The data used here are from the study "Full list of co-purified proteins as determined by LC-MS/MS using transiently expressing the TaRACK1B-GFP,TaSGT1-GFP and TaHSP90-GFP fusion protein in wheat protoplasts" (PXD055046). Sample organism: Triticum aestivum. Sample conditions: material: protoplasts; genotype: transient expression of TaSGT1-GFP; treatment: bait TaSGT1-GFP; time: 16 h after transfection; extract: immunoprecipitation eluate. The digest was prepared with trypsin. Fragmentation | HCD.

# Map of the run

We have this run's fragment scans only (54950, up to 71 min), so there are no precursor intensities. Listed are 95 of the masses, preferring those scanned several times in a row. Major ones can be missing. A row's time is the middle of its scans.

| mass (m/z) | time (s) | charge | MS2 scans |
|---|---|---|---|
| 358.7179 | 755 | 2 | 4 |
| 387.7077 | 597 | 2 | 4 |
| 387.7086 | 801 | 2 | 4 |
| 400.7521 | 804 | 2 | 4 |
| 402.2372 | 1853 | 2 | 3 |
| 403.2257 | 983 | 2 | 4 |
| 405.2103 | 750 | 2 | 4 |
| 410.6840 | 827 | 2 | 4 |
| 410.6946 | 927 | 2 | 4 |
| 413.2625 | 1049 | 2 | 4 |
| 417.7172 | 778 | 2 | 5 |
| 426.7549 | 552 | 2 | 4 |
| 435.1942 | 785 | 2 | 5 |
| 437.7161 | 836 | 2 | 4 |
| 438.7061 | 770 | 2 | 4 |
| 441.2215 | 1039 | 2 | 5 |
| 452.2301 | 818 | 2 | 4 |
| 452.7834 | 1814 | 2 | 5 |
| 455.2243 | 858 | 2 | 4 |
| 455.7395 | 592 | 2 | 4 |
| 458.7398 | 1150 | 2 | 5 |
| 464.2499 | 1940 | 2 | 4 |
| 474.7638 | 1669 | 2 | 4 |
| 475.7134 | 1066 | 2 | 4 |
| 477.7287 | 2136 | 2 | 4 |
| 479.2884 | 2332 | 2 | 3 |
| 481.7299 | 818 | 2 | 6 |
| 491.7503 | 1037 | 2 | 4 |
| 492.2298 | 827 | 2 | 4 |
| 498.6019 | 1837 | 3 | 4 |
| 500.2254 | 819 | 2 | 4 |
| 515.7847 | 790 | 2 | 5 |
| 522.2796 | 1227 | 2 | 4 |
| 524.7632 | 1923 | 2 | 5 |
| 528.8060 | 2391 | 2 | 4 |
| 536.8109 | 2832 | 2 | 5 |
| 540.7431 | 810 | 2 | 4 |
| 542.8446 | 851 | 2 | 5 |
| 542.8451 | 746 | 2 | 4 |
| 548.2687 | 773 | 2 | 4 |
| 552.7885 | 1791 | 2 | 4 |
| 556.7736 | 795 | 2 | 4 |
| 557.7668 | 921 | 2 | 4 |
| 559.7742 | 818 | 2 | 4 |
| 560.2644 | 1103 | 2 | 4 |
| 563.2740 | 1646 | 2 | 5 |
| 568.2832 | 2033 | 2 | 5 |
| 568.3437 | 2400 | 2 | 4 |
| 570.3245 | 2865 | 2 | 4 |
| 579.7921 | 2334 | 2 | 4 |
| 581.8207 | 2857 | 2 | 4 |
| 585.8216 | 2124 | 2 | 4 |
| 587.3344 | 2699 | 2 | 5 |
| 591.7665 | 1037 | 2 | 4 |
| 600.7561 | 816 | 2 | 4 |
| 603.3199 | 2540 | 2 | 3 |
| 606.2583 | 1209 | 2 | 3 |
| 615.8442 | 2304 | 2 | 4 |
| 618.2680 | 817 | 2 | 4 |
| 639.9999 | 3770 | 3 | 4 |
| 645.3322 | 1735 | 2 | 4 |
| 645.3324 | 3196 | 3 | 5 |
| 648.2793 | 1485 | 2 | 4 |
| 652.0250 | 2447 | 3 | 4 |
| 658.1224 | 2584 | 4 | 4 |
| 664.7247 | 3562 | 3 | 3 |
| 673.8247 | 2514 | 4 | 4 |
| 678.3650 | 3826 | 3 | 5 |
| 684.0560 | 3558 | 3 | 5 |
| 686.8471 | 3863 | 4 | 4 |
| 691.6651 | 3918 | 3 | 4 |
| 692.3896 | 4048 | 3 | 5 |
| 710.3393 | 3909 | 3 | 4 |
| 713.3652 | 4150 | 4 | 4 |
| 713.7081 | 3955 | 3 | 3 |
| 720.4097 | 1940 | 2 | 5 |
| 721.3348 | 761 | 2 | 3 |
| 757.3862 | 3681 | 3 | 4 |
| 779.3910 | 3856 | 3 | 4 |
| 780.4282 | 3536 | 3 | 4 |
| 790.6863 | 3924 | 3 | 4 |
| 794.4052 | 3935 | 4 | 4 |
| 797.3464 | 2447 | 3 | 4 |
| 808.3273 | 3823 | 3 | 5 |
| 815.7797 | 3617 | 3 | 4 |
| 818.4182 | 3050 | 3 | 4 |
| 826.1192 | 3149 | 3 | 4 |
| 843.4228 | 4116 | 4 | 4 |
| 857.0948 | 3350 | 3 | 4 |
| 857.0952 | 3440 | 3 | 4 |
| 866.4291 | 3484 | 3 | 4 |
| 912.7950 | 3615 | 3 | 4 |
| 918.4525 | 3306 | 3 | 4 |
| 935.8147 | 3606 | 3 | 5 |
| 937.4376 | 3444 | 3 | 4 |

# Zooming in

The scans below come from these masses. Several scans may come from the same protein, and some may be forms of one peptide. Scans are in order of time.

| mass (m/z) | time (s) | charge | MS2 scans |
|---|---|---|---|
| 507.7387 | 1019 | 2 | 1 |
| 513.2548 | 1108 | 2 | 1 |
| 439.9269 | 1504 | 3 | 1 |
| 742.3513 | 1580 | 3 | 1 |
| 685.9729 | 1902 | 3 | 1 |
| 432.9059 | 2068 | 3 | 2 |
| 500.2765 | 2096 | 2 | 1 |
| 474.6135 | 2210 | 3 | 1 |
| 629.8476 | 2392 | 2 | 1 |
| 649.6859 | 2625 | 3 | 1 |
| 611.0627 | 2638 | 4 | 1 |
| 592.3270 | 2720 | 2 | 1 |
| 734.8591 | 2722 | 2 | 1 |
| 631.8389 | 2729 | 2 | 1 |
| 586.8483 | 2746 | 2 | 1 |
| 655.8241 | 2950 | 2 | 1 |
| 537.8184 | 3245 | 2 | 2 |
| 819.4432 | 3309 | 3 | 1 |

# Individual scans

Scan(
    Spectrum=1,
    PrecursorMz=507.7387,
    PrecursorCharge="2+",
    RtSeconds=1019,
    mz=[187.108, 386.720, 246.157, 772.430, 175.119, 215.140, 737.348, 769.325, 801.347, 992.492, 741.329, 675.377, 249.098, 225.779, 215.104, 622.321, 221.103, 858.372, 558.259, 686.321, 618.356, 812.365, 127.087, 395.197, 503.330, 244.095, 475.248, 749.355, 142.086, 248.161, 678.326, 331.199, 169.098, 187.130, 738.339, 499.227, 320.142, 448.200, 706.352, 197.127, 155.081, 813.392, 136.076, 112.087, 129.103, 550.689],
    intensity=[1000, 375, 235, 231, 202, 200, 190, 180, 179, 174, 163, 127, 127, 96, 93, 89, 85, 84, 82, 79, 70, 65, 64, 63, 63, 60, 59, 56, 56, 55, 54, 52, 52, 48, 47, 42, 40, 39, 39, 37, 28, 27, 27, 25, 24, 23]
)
Assignments: no ion series assigned
Top candidate: unassigned

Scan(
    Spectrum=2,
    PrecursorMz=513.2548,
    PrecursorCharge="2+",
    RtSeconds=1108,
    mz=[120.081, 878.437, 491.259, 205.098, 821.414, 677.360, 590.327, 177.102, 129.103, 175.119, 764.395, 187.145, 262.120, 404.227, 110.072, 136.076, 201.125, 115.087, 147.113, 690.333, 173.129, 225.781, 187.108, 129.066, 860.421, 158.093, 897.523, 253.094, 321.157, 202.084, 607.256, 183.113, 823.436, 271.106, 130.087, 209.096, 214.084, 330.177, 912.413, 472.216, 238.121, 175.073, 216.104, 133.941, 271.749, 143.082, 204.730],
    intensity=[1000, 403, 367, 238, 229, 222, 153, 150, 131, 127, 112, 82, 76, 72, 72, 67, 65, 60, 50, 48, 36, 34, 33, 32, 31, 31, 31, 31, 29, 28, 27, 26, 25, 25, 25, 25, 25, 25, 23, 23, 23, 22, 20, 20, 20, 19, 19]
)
Assignments: 115.087 -> int. AA-CO, 120.081 -> imm. F, 143.082 -> int. AA, 158.093 -> y1-NH3, 175.073 -> int. SS, 175.119 -> y1, 177.102 -> a2, 187.108 -> int. SV, 202.084 -> int. GGS, 205.098 -> b2, 262.120 -> b3, 330.177 -> y7-H2O 2+, 404.227 -> y4, 491.259 -> y5, 590.327 -> y6, 677.360 -> y7, 764.395 -> y8, 821.414 -> y9, 860.421 -> y10-H2O, 878.437 -> y10
Top candidate: FGGSSVSSAAR - 99%
Source protein: aspartate kinase (LOC123063199, A0A3B6ET45)

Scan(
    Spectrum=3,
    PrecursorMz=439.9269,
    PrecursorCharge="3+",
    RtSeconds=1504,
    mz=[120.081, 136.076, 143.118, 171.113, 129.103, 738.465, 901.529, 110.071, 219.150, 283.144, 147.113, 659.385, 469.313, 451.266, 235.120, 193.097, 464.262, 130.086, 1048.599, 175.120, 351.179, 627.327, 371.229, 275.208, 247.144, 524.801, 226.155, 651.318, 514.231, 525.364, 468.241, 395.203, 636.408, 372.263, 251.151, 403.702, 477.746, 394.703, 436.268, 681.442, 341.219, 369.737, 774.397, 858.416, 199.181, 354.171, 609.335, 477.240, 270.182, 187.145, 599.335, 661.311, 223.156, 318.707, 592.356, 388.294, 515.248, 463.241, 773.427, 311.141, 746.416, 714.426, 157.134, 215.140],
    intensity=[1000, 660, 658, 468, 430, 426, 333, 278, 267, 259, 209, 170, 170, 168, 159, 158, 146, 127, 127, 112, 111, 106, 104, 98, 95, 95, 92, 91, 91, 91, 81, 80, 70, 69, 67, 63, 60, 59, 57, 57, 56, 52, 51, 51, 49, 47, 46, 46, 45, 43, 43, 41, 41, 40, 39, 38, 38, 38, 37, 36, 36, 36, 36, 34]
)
Assignments: 110.071 -> imm. H, 120.081 -> imm. F, 129.103 -> y1-H2O, 130.086 -> y1-NH3, 136.076 -> imm. Y, 143.118 -> a2, 147.113 -> y1, 171.113 -> b2, 219.150 -> int. VF-CO, 223.156 -> int. HI-CO, 247.144 -> int. VF, 251.151 -> int. HI, 270.182 -> b3, 275.208 -> y2, 283.144 -> int. FY-CO, 311.141 -> int. FY, 341.219 -> y6 2+, 351.179 -> int. GGVH, 369.737 -> y7 2+, 388.294 -> y3, 451.266 -> y8 2+, 524.801 -> y9 2+, 659.385 -> p 2+, 681.442 -> y6, 738.465 -> y7, 901.529 -> y8, 1048.599 -> y9
Top candidate: VAVFYGGVHIKK - 99%
Source protein: RNA helicase (LOC123183423, A0A3B5Y8V4)

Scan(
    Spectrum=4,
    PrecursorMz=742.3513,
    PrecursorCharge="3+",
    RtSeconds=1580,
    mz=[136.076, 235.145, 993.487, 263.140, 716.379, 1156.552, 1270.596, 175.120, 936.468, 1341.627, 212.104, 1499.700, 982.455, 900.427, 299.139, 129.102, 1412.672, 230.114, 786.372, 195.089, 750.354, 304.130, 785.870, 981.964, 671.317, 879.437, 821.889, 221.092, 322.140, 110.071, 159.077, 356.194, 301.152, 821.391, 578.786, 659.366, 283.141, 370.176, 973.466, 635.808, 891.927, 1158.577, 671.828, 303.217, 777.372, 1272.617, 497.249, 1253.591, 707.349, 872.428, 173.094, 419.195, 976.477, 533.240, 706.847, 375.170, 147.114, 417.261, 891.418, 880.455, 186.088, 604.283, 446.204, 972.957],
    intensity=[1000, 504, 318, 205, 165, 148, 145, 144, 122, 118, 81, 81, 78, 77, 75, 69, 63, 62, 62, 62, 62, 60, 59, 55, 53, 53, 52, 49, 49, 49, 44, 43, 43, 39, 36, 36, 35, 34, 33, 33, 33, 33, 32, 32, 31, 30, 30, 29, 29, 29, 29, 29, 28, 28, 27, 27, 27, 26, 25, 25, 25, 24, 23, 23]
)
Assignments: 136.076 -> imm. Y, 159.077 -> int. GT, 173.094 -> int. TA, 175.120 -> y1, 186.088 -> int. AN, 212.104 -> int. GTA-H2O, 221.092 -> int. YG, 230.114 -> int. GTA, 235.145 -> a2, 263.140 -> b2, 301.152 -> int. GTAA, 303.217 -> y2, 304.130 -> int. YGT-H2O, 322.140 -> int. YGT, 417.261 -> y3, 497.249 -> y10 2+, 578.786 -> y11 2+, 635.808 -> y12 2+, 659.366 -> y6, 671.317 -> y13 2+, 706.847 -> y14 2+, 707.349 -> y14 2+ isotope, 716.379 -> y7, 750.354 -> y15 2+, 777.372 -> y16-NH3 2+, 785.870 -> y16 2+, 786.372 -> y16 2+ isotope, 821.391 -> y17 2+, 821.889 -> y17 2+ isotope, 879.437 -> y8, 891.418 -> y19-H2O 2+, 891.927 -> y19-NH3 2+, 900.427 -> y19 2+, 936.468 -> y9, 972.957 -> y20-H2O 2+, 973.466 -> y20-H2O 2+ isotope, 976.477 -> y10-NH3, 981.964 -> y20 2+, 993.487 -> y10, 1156.552 -> y11, 1253.591 -> y12-NH3, 1270.596 -> y12, 1341.627 -> y13, 1412.672 -> y14, 1499.700 -> y15
Top candidate: VYYGTAASAANYGGYGGNANKR - 99%
Source protein: PsbP C-terminal domain-containing protein (LOC123152199, A0A3B6RDN9)

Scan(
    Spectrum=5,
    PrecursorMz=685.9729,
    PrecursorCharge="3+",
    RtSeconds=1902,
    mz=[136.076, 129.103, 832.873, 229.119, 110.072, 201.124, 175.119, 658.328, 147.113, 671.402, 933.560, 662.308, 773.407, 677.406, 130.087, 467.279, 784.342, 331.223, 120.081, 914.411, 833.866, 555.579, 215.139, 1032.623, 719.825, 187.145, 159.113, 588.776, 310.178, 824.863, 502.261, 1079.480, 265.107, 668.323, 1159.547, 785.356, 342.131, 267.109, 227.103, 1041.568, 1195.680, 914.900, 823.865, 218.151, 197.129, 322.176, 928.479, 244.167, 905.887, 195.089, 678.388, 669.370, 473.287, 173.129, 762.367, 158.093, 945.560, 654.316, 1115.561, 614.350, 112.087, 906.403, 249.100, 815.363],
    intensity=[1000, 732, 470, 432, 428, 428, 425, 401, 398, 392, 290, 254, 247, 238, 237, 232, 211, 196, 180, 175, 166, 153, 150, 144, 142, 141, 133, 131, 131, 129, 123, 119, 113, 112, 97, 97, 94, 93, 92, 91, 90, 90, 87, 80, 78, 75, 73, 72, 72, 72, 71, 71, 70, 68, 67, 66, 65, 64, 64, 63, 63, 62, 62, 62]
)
Assignments: 110.072 -> imm. H, 112.087 -> imm. R-NH3, 120.081 -> imm. F, 136.076 -> imm. Y, 158.093 -> y1-NH3, 175.119 -> y1, 201.124 -> a2, 227.103 -> int. PE, 229.119 -> b2, 331.223 -> y2, 342.131 -> int. PED, 555.579 -> y13 3+, 588.776 -> y9 2+, 662.308 -> y10 2+, 719.825 -> y11 2+, 784.342 -> y12 2+, 823.865 -> y13-H2O 2+, 832.873 -> y13 2+, 905.887 -> y14-NH3 2+, 914.411 -> y14 2+
Top candidate: VEYPEDFHTFSEEDRR - 99%
Source protein: Importin N-terminal domain-containing protein (LOC123121336, A0A3B5YWM2)

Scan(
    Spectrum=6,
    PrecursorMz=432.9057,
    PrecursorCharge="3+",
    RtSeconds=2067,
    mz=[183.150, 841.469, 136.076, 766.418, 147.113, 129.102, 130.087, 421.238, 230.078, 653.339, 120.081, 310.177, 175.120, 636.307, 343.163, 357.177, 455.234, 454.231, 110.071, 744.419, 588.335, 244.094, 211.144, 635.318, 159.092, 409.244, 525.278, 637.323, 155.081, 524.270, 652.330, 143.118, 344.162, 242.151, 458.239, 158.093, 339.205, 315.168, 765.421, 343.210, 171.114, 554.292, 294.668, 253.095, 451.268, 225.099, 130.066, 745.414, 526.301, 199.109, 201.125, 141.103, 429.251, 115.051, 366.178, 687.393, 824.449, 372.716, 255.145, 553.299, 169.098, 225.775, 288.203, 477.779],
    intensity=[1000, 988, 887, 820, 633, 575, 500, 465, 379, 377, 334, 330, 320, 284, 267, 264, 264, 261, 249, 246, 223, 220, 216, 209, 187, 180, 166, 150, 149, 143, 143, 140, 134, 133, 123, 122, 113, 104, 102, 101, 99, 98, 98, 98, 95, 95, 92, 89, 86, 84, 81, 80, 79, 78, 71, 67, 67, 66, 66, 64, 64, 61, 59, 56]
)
Assignments: 110.071 -> imm. H, 136.076 -> imm. Y, 143.118 -> a2, 158.093 -> y1-NH3, 171.114 -> b2, 175.120 -> y1, 230.078 -> int. GGD, 288.203 -> y2, 294.668 -> y4 2+, 315.168 -> a4, 343.163 -> b4, 372.716 -> y6 2+, 421.238 -> y7 2+, 451.268 -> y3, 477.779 -> y8 2+, 553.299 -> b6, 588.335 -> y4, 687.393 -> y5, 744.419 -> y6, 824.449 -> y7-NH3, 841.469 -> y7
Top candidate: IGGDLPGVHYIR - 99%
Source protein: monodehydroascorbate reductase (NADH) (CFC21_109437, A0A9R1MKQ6)

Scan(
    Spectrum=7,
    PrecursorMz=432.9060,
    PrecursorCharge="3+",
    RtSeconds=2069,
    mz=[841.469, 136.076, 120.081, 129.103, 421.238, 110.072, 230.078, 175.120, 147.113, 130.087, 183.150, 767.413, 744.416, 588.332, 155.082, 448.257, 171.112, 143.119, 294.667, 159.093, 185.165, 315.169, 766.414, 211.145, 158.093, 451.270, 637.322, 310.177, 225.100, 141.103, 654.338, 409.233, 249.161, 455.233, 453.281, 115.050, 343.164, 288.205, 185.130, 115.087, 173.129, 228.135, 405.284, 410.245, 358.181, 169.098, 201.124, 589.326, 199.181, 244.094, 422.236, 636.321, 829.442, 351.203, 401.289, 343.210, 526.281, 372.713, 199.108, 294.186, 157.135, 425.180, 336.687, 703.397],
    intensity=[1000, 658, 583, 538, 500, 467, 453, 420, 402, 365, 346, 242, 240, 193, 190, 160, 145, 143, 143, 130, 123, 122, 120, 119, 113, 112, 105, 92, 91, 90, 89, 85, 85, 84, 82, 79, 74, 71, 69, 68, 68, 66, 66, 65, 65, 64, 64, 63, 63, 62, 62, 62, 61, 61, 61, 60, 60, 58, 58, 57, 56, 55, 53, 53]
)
Same precursor as scan 6 and at about the same time. Shared peaks include that scan's y2, y3, y4, y4 2+, y6, y6 2+, y7 and y7 2+.
Assignments: 110.072 -> imm. H, 115.050 -> int. GG, 136.076 -> imm. Y, 143.119 -> a2, 155.082 -> int. PG, 158.093 -> y1-NH3, 171.112 -> b2, 175.120 -> y1, 183.150 -> int. LP-CO, 211.145 -> int. LP, 228.135 -> b3, 230.078 -> int. GGD, 288.205 -> y2, 294.667 -> y4 2+, 315.169 -> a4, 343.164 -> b4, 372.713 -> y6 2+, 421.238 -> y7 2+, 451.270 -> y3, 588.332 -> y4, 744.416 -> y6, 841.469 -> y7
Top candidate: IGGDLPGVHYIR - 99%
Source protein: monodehydroascorbate reductase (NADH) (CFC21_109437, A0A9R1MKQ6)
Probable co-eluting peptide: NKPIILSHHMLPGFK, charge 4, m/z 433.75; its peaks: 147.113 -> y1, 351.203 -> y3, 448.257 -> y4, 453.281 -> b4, 829.442 -> y7

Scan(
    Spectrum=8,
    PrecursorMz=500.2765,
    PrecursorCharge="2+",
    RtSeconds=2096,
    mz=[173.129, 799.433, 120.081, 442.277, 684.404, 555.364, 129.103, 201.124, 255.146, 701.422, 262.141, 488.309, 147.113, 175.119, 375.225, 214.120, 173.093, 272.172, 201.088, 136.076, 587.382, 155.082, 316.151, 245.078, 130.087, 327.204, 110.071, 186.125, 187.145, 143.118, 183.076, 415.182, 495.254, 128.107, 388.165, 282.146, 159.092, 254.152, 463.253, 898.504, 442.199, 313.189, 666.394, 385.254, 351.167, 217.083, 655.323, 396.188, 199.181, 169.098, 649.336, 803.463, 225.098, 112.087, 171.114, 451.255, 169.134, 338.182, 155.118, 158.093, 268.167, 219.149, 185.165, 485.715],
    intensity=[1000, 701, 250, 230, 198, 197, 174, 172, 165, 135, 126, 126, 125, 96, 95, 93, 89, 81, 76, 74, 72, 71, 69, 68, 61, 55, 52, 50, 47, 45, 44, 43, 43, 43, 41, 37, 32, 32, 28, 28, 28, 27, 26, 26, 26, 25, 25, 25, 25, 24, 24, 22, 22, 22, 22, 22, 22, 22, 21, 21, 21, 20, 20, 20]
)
Assignments: 112.087 -> imm. R-NH3, 143.118 -> int. LG-CO, 158.093 -> y1-NH3, 171.114 -> int. LG, 173.129 -> a2, 175.119 -> y1, 201.124 -> b2, 217.083 -> int. DE-CO, 245.078 -> int. DE, 255.146 -> y2-NH3, 268.167 -> int. GLP, 272.172 -> y2, 316.151 -> b3, 385.254 -> y3, 415.182 -> int. DELG, 442.277 -> y4, 555.364 -> y5, 666.394 -> y6-H2O, 684.404 -> y6, 799.433 -> y7, 898.504 -> y8
Top candidate: TVDELGLPR - 99%
Source protein: aspartate kinase (LOC123063199, A0A3B6ET45)

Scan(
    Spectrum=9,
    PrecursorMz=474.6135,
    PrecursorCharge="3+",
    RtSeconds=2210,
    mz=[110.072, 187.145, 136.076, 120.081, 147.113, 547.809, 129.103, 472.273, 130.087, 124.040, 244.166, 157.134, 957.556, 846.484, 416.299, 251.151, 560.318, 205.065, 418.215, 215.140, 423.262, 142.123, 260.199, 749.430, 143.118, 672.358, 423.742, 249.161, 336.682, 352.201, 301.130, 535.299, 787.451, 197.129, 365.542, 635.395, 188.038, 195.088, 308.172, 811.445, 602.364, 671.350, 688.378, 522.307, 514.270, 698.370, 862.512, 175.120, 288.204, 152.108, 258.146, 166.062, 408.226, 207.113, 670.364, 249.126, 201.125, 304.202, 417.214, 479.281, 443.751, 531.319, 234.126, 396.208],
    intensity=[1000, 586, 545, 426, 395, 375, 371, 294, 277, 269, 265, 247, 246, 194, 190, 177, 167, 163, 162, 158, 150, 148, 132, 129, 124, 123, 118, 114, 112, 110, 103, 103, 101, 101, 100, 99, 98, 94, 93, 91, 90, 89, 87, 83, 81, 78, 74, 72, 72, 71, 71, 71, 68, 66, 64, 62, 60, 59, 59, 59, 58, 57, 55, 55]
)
Assignments: 110.072 -> imm. H, 129.103 -> y1-H2O, 130.087 -> y1-NH3, 136.076 -> imm. Y, 147.113 -> y1, 187.145 -> a2, 195.088 -> int. HG, 197.129 -> b2-H2O, 215.140 -> b2, 251.151 -> int. LH, 260.199 -> y2, 301.130 -> int. HY, 308.172 -> int. LHG, 352.201 -> int. TLH, 365.542 -> y9 3+, 423.262 -> y3, 479.281 -> y8 2+, 522.307 -> b5, 547.809 -> y9 2+, 560.318 -> y4, 635.395 -> b6, 671.350 -> y5-NH3, 688.378 -> y5, 787.451 -> y6, 862.512 -> b8, 957.556 -> y8
Top candidate: LTLHGLVQHYIK - 99%
Source protein: RNA helicase (LOC123183423, A0A3B5Y8V4)
Probable co-eluting peptide: GM[Oxidation]IYPPFADIRK, charge 3, m/z 475.25; its peaks: 205.065 -> b2, 416.299 -> y3, 602.364 -> y5, 749.430 -> y6, 846.484 -> y7

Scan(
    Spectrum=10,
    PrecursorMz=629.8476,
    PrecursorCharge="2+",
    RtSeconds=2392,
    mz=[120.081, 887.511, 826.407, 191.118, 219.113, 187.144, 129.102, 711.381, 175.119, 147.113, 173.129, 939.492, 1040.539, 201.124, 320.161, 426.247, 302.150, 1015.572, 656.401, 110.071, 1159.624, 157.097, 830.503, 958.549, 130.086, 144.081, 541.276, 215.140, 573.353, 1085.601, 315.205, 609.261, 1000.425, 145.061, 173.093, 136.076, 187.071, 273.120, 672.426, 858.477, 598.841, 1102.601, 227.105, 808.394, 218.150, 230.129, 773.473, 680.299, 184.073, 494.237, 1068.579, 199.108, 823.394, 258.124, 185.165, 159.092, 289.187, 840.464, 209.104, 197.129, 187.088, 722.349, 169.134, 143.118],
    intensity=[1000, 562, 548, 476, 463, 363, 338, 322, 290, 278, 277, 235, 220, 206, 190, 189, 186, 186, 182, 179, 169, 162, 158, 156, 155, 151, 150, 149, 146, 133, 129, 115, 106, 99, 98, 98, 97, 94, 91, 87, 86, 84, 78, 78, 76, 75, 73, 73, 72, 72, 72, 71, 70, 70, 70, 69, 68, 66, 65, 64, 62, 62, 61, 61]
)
Assignments: 129.102 -> a2, 157.097 -> b2, 159.092 -> imm. W, 175.119 -> y1, 273.120 -> int. GSGA, 573.353 -> y4, 672.426 -> y5, 773.473 -> y6, 887.511 -> y8, 958.549 -> y9, 1015.572 -> y10, 1102.601 -> y11, 1159.624 -> y12
Top candidate: VGSGAGGTVWLVR - 99%
Source protein: mitogen-activated protein kinase kinase (CFC21_089663, A0A9R1IM88)

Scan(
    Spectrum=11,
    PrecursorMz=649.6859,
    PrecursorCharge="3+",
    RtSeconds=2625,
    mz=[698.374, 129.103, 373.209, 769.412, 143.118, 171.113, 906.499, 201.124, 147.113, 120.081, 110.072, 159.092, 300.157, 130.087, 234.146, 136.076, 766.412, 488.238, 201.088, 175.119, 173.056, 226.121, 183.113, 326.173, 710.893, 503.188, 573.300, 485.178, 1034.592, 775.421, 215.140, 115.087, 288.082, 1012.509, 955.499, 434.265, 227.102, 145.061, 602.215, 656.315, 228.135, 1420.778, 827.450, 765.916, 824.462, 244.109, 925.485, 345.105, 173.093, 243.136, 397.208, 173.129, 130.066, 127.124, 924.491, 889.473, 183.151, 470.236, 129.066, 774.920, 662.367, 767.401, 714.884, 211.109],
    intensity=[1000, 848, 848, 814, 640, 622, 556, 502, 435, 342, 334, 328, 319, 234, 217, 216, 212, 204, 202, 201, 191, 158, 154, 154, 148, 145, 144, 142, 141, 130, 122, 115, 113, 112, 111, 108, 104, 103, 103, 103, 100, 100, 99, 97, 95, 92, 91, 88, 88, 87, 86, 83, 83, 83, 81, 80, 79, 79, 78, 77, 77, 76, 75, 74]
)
Assignments: 120.081 -> imm. F, 129.103 -> y1-H2O, 130.087 -> y1-NH3, 143.118 -> a2, 147.113 -> y1, 171.113 -> b2, 234.146 -> y2, 300.157 -> b3, 434.265 -> y4, 662.367 -> y6, 710.893 -> y13 2+, 765.916 -> y14-H2O 2+, 766.412 -> y14-NH3 2+, 774.920 -> y14 2+, 775.421 -> y14 2+ isotope, 824.462 -> y15 2+, 889.473 -> y8-NH3, 906.499 -> y8, 924.491 -> y17 2+, 1034.592 -> y9, 1420.778 -> y13
Top candidate: VAEVQGSEIKPFVESLSK - 99%
Source protein: Putative aldehyde dehydrogenase WIS1 (wis1, A0A9R1DRX8)

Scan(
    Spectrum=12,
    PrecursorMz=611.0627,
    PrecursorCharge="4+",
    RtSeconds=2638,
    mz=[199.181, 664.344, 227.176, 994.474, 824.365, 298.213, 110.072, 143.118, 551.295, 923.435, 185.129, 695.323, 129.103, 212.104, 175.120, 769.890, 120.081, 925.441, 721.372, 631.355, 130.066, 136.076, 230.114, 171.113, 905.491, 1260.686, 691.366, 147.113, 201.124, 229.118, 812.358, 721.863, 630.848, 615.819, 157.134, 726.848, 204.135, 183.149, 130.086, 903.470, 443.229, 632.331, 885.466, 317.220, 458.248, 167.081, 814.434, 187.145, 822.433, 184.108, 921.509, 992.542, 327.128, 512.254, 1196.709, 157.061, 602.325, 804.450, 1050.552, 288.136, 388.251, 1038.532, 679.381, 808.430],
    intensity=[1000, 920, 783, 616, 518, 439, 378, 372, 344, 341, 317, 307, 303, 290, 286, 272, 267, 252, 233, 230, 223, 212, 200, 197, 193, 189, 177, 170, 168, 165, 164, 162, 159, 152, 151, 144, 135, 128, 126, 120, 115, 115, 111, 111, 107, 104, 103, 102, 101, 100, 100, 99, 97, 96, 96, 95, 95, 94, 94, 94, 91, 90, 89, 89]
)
Assignments: 110.072 -> imm. H, 120.081 -> imm. F, 136.076 -> imm. Y, 175.120 -> y1, 443.229 -> y11 3+, 458.248 -> y8 2+, 551.295 -> y9 2+, 615.819 -> y10 2+, 632.331 -> b5, 664.344 -> y11 2+, 721.372 -> y12 2+, 769.890 -> y13 2+, 814.434 -> b7-H2O, 885.466 -> b8-H2O, 903.470 -> b8, 1038.532 -> y18-H2O 2+
Top candidate: LYAHFVTAPNPEWGRDEAVLR - 90%
Source protein: PsbP C-terminal domain-containing protein (LOC123152199, A0A3B6RDN9)

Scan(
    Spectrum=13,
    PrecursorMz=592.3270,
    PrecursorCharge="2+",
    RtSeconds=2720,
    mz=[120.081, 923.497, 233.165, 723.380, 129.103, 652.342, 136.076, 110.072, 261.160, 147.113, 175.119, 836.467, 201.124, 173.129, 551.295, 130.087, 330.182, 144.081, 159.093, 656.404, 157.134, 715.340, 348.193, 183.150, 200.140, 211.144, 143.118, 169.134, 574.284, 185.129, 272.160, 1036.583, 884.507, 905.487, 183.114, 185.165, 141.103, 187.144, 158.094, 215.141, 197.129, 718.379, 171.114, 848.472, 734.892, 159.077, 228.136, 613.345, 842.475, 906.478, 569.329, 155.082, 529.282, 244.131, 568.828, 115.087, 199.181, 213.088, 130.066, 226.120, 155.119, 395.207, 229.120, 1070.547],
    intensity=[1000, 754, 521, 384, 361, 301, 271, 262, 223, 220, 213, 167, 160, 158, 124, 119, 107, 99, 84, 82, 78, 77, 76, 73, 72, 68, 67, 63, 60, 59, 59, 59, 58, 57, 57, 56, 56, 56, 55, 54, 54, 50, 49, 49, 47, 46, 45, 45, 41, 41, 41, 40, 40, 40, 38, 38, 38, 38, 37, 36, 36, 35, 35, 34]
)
Assignments: 120.081 -> imm. F, 136.076 -> imm. Y, 157.134 -> int. LA-CO, 158.094 -> y1-NH3, 159.077 -> int. TG, 173.129 -> int. LS-CO, 175.119 -> y1, 183.114 -> int. LS-H2O, 185.129 -> int. LA, 201.124 -> int. LS, 233.165 -> a2, 261.160 -> b2, 272.160 -> int. SLA, 330.182 -> b3-H2O, 348.193 -> b3, 395.207 -> y3, 551.295 -> y5, 652.342 -> y6, 723.380 -> y7, 836.467 -> y8, 905.487 -> y9-H2O, 906.478 -> y9-NH3, 923.497 -> y9, 1036.583 -> y10
Top candidate: FLSLATGVGYR - 99%
Source protein: Peptidyl-prolyl cis-trans isomerase (LOC123057458, A0A3B6EC21)

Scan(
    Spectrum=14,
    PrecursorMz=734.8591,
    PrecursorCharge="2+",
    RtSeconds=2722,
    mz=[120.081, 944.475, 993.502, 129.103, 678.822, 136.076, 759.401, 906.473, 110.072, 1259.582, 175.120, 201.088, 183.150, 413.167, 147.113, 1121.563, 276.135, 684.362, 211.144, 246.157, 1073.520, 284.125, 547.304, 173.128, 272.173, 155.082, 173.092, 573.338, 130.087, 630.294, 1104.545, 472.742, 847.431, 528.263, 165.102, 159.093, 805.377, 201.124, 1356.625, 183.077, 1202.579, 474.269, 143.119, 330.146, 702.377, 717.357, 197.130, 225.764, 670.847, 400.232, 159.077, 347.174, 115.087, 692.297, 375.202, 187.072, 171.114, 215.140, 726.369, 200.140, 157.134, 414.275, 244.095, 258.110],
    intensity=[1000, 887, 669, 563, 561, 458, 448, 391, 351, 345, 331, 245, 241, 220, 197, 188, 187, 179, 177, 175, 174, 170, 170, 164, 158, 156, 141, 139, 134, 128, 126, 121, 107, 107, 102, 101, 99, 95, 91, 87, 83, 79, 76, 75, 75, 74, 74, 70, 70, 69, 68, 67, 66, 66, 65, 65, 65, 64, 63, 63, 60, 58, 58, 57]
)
Assignments: 120.081 -> imm. F, 173.092 -> a2, 175.120 -> y1, 183.077 -> b2-H2O, 201.088 -> b2, 246.157 -> y2, 330.146 -> b3-H2O, 347.174 -> int. AFQ, 375.202 -> y3, 474.269 -> y4, 573.338 -> y5, 702.377 -> y6, 759.401 -> y7, 906.473 -> y8, 993.502 -> y9, 1104.545 -> y10-NH3, 1121.563 -> y10
Top candidate: EAFQSFGEVVEAR - 99%
Source protein: RRM domain-containing protein (LOC123071960, A0A9R1FPI6)

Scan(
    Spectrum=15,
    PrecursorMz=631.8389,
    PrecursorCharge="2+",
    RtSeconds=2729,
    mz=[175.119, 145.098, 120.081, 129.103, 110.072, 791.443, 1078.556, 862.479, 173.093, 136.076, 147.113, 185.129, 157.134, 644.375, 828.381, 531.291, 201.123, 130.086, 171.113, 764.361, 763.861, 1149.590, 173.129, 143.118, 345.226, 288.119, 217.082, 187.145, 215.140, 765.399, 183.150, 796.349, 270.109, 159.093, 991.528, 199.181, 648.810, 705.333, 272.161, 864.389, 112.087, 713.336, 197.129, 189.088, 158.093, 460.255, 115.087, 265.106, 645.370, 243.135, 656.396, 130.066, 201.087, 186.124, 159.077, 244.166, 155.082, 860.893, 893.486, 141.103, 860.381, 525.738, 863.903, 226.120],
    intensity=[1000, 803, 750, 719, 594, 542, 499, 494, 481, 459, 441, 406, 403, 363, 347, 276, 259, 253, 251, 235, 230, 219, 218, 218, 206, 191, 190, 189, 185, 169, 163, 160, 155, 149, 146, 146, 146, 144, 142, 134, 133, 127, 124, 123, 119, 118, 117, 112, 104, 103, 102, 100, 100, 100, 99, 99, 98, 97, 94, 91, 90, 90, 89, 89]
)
Assignments: 112.087 -> imm. R-NH3, 120.081 -> imm. F, 157.134 -> a2, 158.093 -> y1-NH3, 175.119 -> y1, 185.129 -> b2, 244.166 -> a3, 270.109 -> int. ASE-H2O, 272.161 -> b3, 288.119 -> int. ASE, 345.226 -> y3, 460.255 -> y4, 531.291 -> y5, 644.375 -> y6, 791.443 -> y7, 862.479 -> y8, 991.528 -> y9, 1078.556 -> y10, 1149.590 -> y11
Top candidate: IASEAFLADVAR - 99%
Source protein: mitogen-activated protein kinase kinase (CFC21_089663, A0A9R1IM88)

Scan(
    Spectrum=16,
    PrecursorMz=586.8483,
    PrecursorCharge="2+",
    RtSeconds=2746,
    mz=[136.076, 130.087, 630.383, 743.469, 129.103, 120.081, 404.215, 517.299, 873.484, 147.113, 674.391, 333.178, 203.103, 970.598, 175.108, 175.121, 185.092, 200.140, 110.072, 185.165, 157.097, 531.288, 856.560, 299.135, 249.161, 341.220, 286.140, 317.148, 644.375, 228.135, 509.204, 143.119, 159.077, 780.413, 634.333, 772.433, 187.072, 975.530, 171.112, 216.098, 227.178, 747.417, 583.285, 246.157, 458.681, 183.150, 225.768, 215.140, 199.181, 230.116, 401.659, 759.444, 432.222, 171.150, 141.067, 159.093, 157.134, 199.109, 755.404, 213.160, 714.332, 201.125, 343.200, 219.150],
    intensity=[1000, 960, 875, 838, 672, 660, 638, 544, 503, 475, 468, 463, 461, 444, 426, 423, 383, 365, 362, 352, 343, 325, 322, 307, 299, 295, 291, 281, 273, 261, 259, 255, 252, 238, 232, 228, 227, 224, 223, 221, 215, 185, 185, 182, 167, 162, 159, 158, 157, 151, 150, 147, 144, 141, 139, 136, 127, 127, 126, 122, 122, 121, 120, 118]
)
Assignments: 129.103 -> y1-H2O, 130.087 -> y1-NH3, 147.113 -> y1, 175.108 -> a2, 185.092 -> b2-H2O, 203.103 -> b2, 299.135 -> b3-H2O, 317.148 -> b3, 333.178 -> y3, 341.220 -> int. NLL, 404.215 -> y4, 517.299 -> y5, 630.383 -> y6, 743.469 -> y7, 856.560 -> y8, 970.598 -> y9
Top candidate: TTNLLLLAGEK - 99%
Source protein: aspartate kinase (LOC123063199, A0A3B6ET45)
Probable co-eluting peptide: DAITQIVGEAR, charge 2, m/z 586.82; its peaks: 175.121 -> y1, 187.072 -> b2, 246.157 -> y2, 432.222 -> y4, 531.288 -> y5, 644.375 -> y6, 772.433 -> y7, 873.484 -> y8

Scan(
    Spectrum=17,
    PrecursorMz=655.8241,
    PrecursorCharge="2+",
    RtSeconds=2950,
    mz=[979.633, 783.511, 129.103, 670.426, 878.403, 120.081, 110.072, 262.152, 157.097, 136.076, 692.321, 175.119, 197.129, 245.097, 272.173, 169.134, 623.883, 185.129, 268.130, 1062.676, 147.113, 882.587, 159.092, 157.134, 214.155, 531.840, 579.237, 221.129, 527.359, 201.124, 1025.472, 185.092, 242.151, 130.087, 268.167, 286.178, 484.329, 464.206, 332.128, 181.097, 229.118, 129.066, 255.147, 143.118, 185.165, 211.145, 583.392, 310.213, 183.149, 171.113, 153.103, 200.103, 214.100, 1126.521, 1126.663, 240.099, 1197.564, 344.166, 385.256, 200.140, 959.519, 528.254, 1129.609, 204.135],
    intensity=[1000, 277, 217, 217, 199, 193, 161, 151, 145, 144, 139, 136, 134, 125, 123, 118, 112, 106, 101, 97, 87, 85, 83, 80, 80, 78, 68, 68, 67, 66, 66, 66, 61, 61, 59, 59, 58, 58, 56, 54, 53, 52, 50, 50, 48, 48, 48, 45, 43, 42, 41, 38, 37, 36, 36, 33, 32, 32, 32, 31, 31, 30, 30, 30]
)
Assignments: 120.081 -> imm. F, 157.134 -> a2, 159.092 -> imm. W, 175.119 -> y1, 185.129 -> b2, 262.152 -> y2, 268.167 -> b3-H2O, 286.178 -> b3, 464.206 -> y4, 579.237 -> y5, 692.321 -> y6, 878.403 -> y7, 1025.472 -> y8, 1126.521 -> y9, 1197.564 -> y10
Top candidate: IATFWIDSDSR - 99%
Source protein: monodehydroascorbate reductase (NADH) (CFC21_109437, A0A9R1MKQ6)

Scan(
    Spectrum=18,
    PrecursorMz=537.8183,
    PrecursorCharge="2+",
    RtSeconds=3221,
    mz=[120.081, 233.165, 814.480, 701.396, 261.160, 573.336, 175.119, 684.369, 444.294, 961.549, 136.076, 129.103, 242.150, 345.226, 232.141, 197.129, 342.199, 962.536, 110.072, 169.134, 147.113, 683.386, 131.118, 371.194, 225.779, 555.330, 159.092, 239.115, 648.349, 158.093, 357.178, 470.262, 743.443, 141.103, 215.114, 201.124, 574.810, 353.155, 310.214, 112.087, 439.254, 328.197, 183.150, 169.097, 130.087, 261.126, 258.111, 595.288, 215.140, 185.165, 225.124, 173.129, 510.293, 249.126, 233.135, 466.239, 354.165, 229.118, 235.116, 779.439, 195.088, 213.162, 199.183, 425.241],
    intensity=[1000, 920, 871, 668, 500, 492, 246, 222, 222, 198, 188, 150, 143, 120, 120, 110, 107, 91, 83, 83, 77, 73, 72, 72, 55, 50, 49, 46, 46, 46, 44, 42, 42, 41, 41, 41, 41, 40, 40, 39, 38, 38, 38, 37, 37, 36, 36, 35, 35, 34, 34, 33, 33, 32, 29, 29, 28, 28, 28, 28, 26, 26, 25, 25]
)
Assignments: 112.087 -> imm. R-NH3, 120.081 -> imm. F, 158.093 -> y1-NH3, 175.119 -> y1, 185.165 -> int. VL-CO, 201.124 -> int. EV-CO, 213.162 -> int. VL, 215.114 -> y2-NH3, 229.118 -> int. EV, 232.141 -> y2, 233.165 -> a2, 242.150 -> int. LQ, 258.111 -> int. QE, 261.160 -> b2, 328.197 -> y3-NH3, 342.199 -> y6-H2O 2+, 345.226 -> y3, 357.178 -> int. QEV, 371.194 -> int. LQE, 444.294 -> y4, 470.262 -> int. LQEV, 555.330 -> y5-H2O, 573.336 -> y5, 683.386 -> y6-H2O, 684.369 -> y6-NH3, 701.396 -> y6, 814.480 -> y7, 961.549 -> y8
Top candidate: LFLQEVLGR - 99%
Source protein: Putative aldehyde dehydrogenase WIS1 (wis1, A0A9R1DRX8)

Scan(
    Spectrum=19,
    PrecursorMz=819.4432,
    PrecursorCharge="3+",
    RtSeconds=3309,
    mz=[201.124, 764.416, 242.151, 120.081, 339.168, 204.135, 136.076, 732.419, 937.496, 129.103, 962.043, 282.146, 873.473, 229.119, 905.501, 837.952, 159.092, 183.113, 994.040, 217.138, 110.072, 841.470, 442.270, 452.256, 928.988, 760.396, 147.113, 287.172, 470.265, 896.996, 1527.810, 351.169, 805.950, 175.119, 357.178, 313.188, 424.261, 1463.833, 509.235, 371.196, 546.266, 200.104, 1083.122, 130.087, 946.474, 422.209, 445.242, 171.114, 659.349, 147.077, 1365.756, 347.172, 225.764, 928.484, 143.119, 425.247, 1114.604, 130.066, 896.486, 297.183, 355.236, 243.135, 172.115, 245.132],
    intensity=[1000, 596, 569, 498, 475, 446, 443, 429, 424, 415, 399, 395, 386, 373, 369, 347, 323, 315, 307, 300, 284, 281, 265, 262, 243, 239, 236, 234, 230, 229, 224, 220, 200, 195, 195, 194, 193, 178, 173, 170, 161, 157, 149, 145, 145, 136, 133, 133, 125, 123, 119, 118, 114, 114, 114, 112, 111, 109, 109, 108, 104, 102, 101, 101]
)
Assignments: 120.081 -> imm. F, 129.103 -> y1-H2O, 130.087 -> y1-NH3, 143.119 -> int. VA-CO, 147.113 -> y1, 171.114 -> int. VA, 200.104 -> int. QA, 201.124 -> a2, 204.135 -> y2, 229.119 -> b2, 242.151 -> int. IQ, 282.146 -> b3-H2O, 287.172 -> y3-CH4SO, 313.188 -> int. IQA, 339.168 -> b4-H2O, 347.172 -> int. QAF, 351.169 -> y3, 355.236 -> int. LIQ, 357.178 -> b4, 422.209 -> y4, 442.270 -> a5, 445.242 -> y5-CH4SO, 452.256 -> b5-H2O, 470.265 -> b5, 509.235 -> y5, 732.419 -> y14-CH4SO 2+, 760.396 -> b14-H2O 2+, 764.416 -> y14 2+, 805.950 -> y15-CH4SO 2+, 837.952 -> y15 2+, 841.470 -> y16-CH4SO 2+, 873.473 -> y16 2+, 905.501 -> y17-CH4SO 2+, 928.484 -> y17-H2O 2+, 928.988 -> y17-NH3 2+, 937.496 -> y17 2+, 962.043 -> y18-CH4SO 2+, 994.040 -> y18 2+, 1114.604 -> y21 2+, 1463.833 -> y14-CH4SO, 1527.810 -> y14
Top candidate: EVAGLIQAFPEERPVVVLSAM[Oxidation]GK - 99%
Source protein: aspartate kinase (LOC123063199, A0A3B6ET45)

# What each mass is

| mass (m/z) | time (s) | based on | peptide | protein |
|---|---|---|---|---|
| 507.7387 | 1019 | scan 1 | not assigned | - |
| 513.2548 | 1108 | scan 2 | FGGSSVSSAAR | aspartate kinase (A0A3B6ET45) |
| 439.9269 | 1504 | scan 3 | VAVFYGGVHIKK | RNA helicase (A0A3B5Y8V4) |
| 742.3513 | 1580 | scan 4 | VYYGTAASAANYGGYGGNANKR | PsbP C-terminal domain-containing protein (A0A3B6RDN9) |
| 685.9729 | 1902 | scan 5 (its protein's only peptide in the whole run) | VEYPEDFHTFSEEDRR | Importin N-terminal domain-containing protein (A0A3B5YWM2) (rests on one peptide) |
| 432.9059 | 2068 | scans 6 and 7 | IGGDLPGVHYIR | monodehydroascorbate reductase (NADH) (A0A9R1MKQ6) |
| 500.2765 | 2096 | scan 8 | TVDELGLPR | aspartate kinase (A0A3B6ET45) |
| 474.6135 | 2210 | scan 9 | LTLHGLVQHYIK | RNA helicase (A0A3B5Y8V4) |
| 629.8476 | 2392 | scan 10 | VGSGAGGTVWLVR | mitogen-activated protein kinase kinase (A0A9R1IM88) |
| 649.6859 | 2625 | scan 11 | VAEVQGSEIKPFVESLSK | wis1 |
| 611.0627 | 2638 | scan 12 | LYAHFVTAPNPEWGRDEAVLR | PsbP C-terminal domain-containing protein (A0A3B6RDN9) |
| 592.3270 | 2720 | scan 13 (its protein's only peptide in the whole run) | FLSLATGVGYR | Peptidyl-prolyl cis-trans isomerase (A0A3B6EC21) (rests on one peptide) |
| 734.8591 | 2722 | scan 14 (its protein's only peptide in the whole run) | EAFQSFGEVVEAR | RRM domain-containing protein (A0A9R1FPI6) (rests on one peptide) |
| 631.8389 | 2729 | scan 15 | IASEAFLADVAR | mitogen-activated protein kinase kinase (A0A9R1IM88) |
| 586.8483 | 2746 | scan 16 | TTNLLLLAGEK | aspartate kinase (A0A3B6ET45) |
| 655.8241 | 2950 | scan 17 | IATFWIDSDSR | monodehydroascorbate reductase (NADH) (A0A9R1MKQ6) |
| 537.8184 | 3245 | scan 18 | LFLQEVLGR | wis1 |
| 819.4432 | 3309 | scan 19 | EVAGLIQAFPEERPVVVLSAM[Oxidation]GK | aspartate kinase (A0A3B6ET45) |

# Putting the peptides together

- Scans 2, 8, 16 and 19: 4 peptides of aspartate kinase (LOC123063199, A0A3B6ET45). These scans cover residues 90-100, 103-136 and 161-169 of its 567 residues.
- Scans 3 and 9: 2 peptides of RNA helicase (LOC123183423, A0A3B5Y8V4). These scans cover residues 153-164 and 265-276 of its 434 residues.
- Scans 4 and 12: 2 peptides of PsbP C-terminal domain-containing protein (LOC123152199, A0A3B6RDN9). These scans cover residues 70-91 and 207-227 of its 242 residues.
- Scans 6, 7 and 17: 2 peptides of monodehydroascorbate reductase (NADH) (CFC21_109437, A0A9R1MKQ6). These scans cover residues 202-213 and 445-455 of its 504 residues.
- Scans 10 and 15: 2 peptides of mitogen-activated protein kinase kinase (CFC21_089663, A0A9R1IM88). These scans cover residues 105-117 and 187-198 of its 372 residues.
- Scans 11 and 18: 2 peptides of Putative aldehyde dehydrogenase WIS1 (wis1, A0A9R1DRX8). These scans cover residues 78-95 and 476-484 of its 551 residues.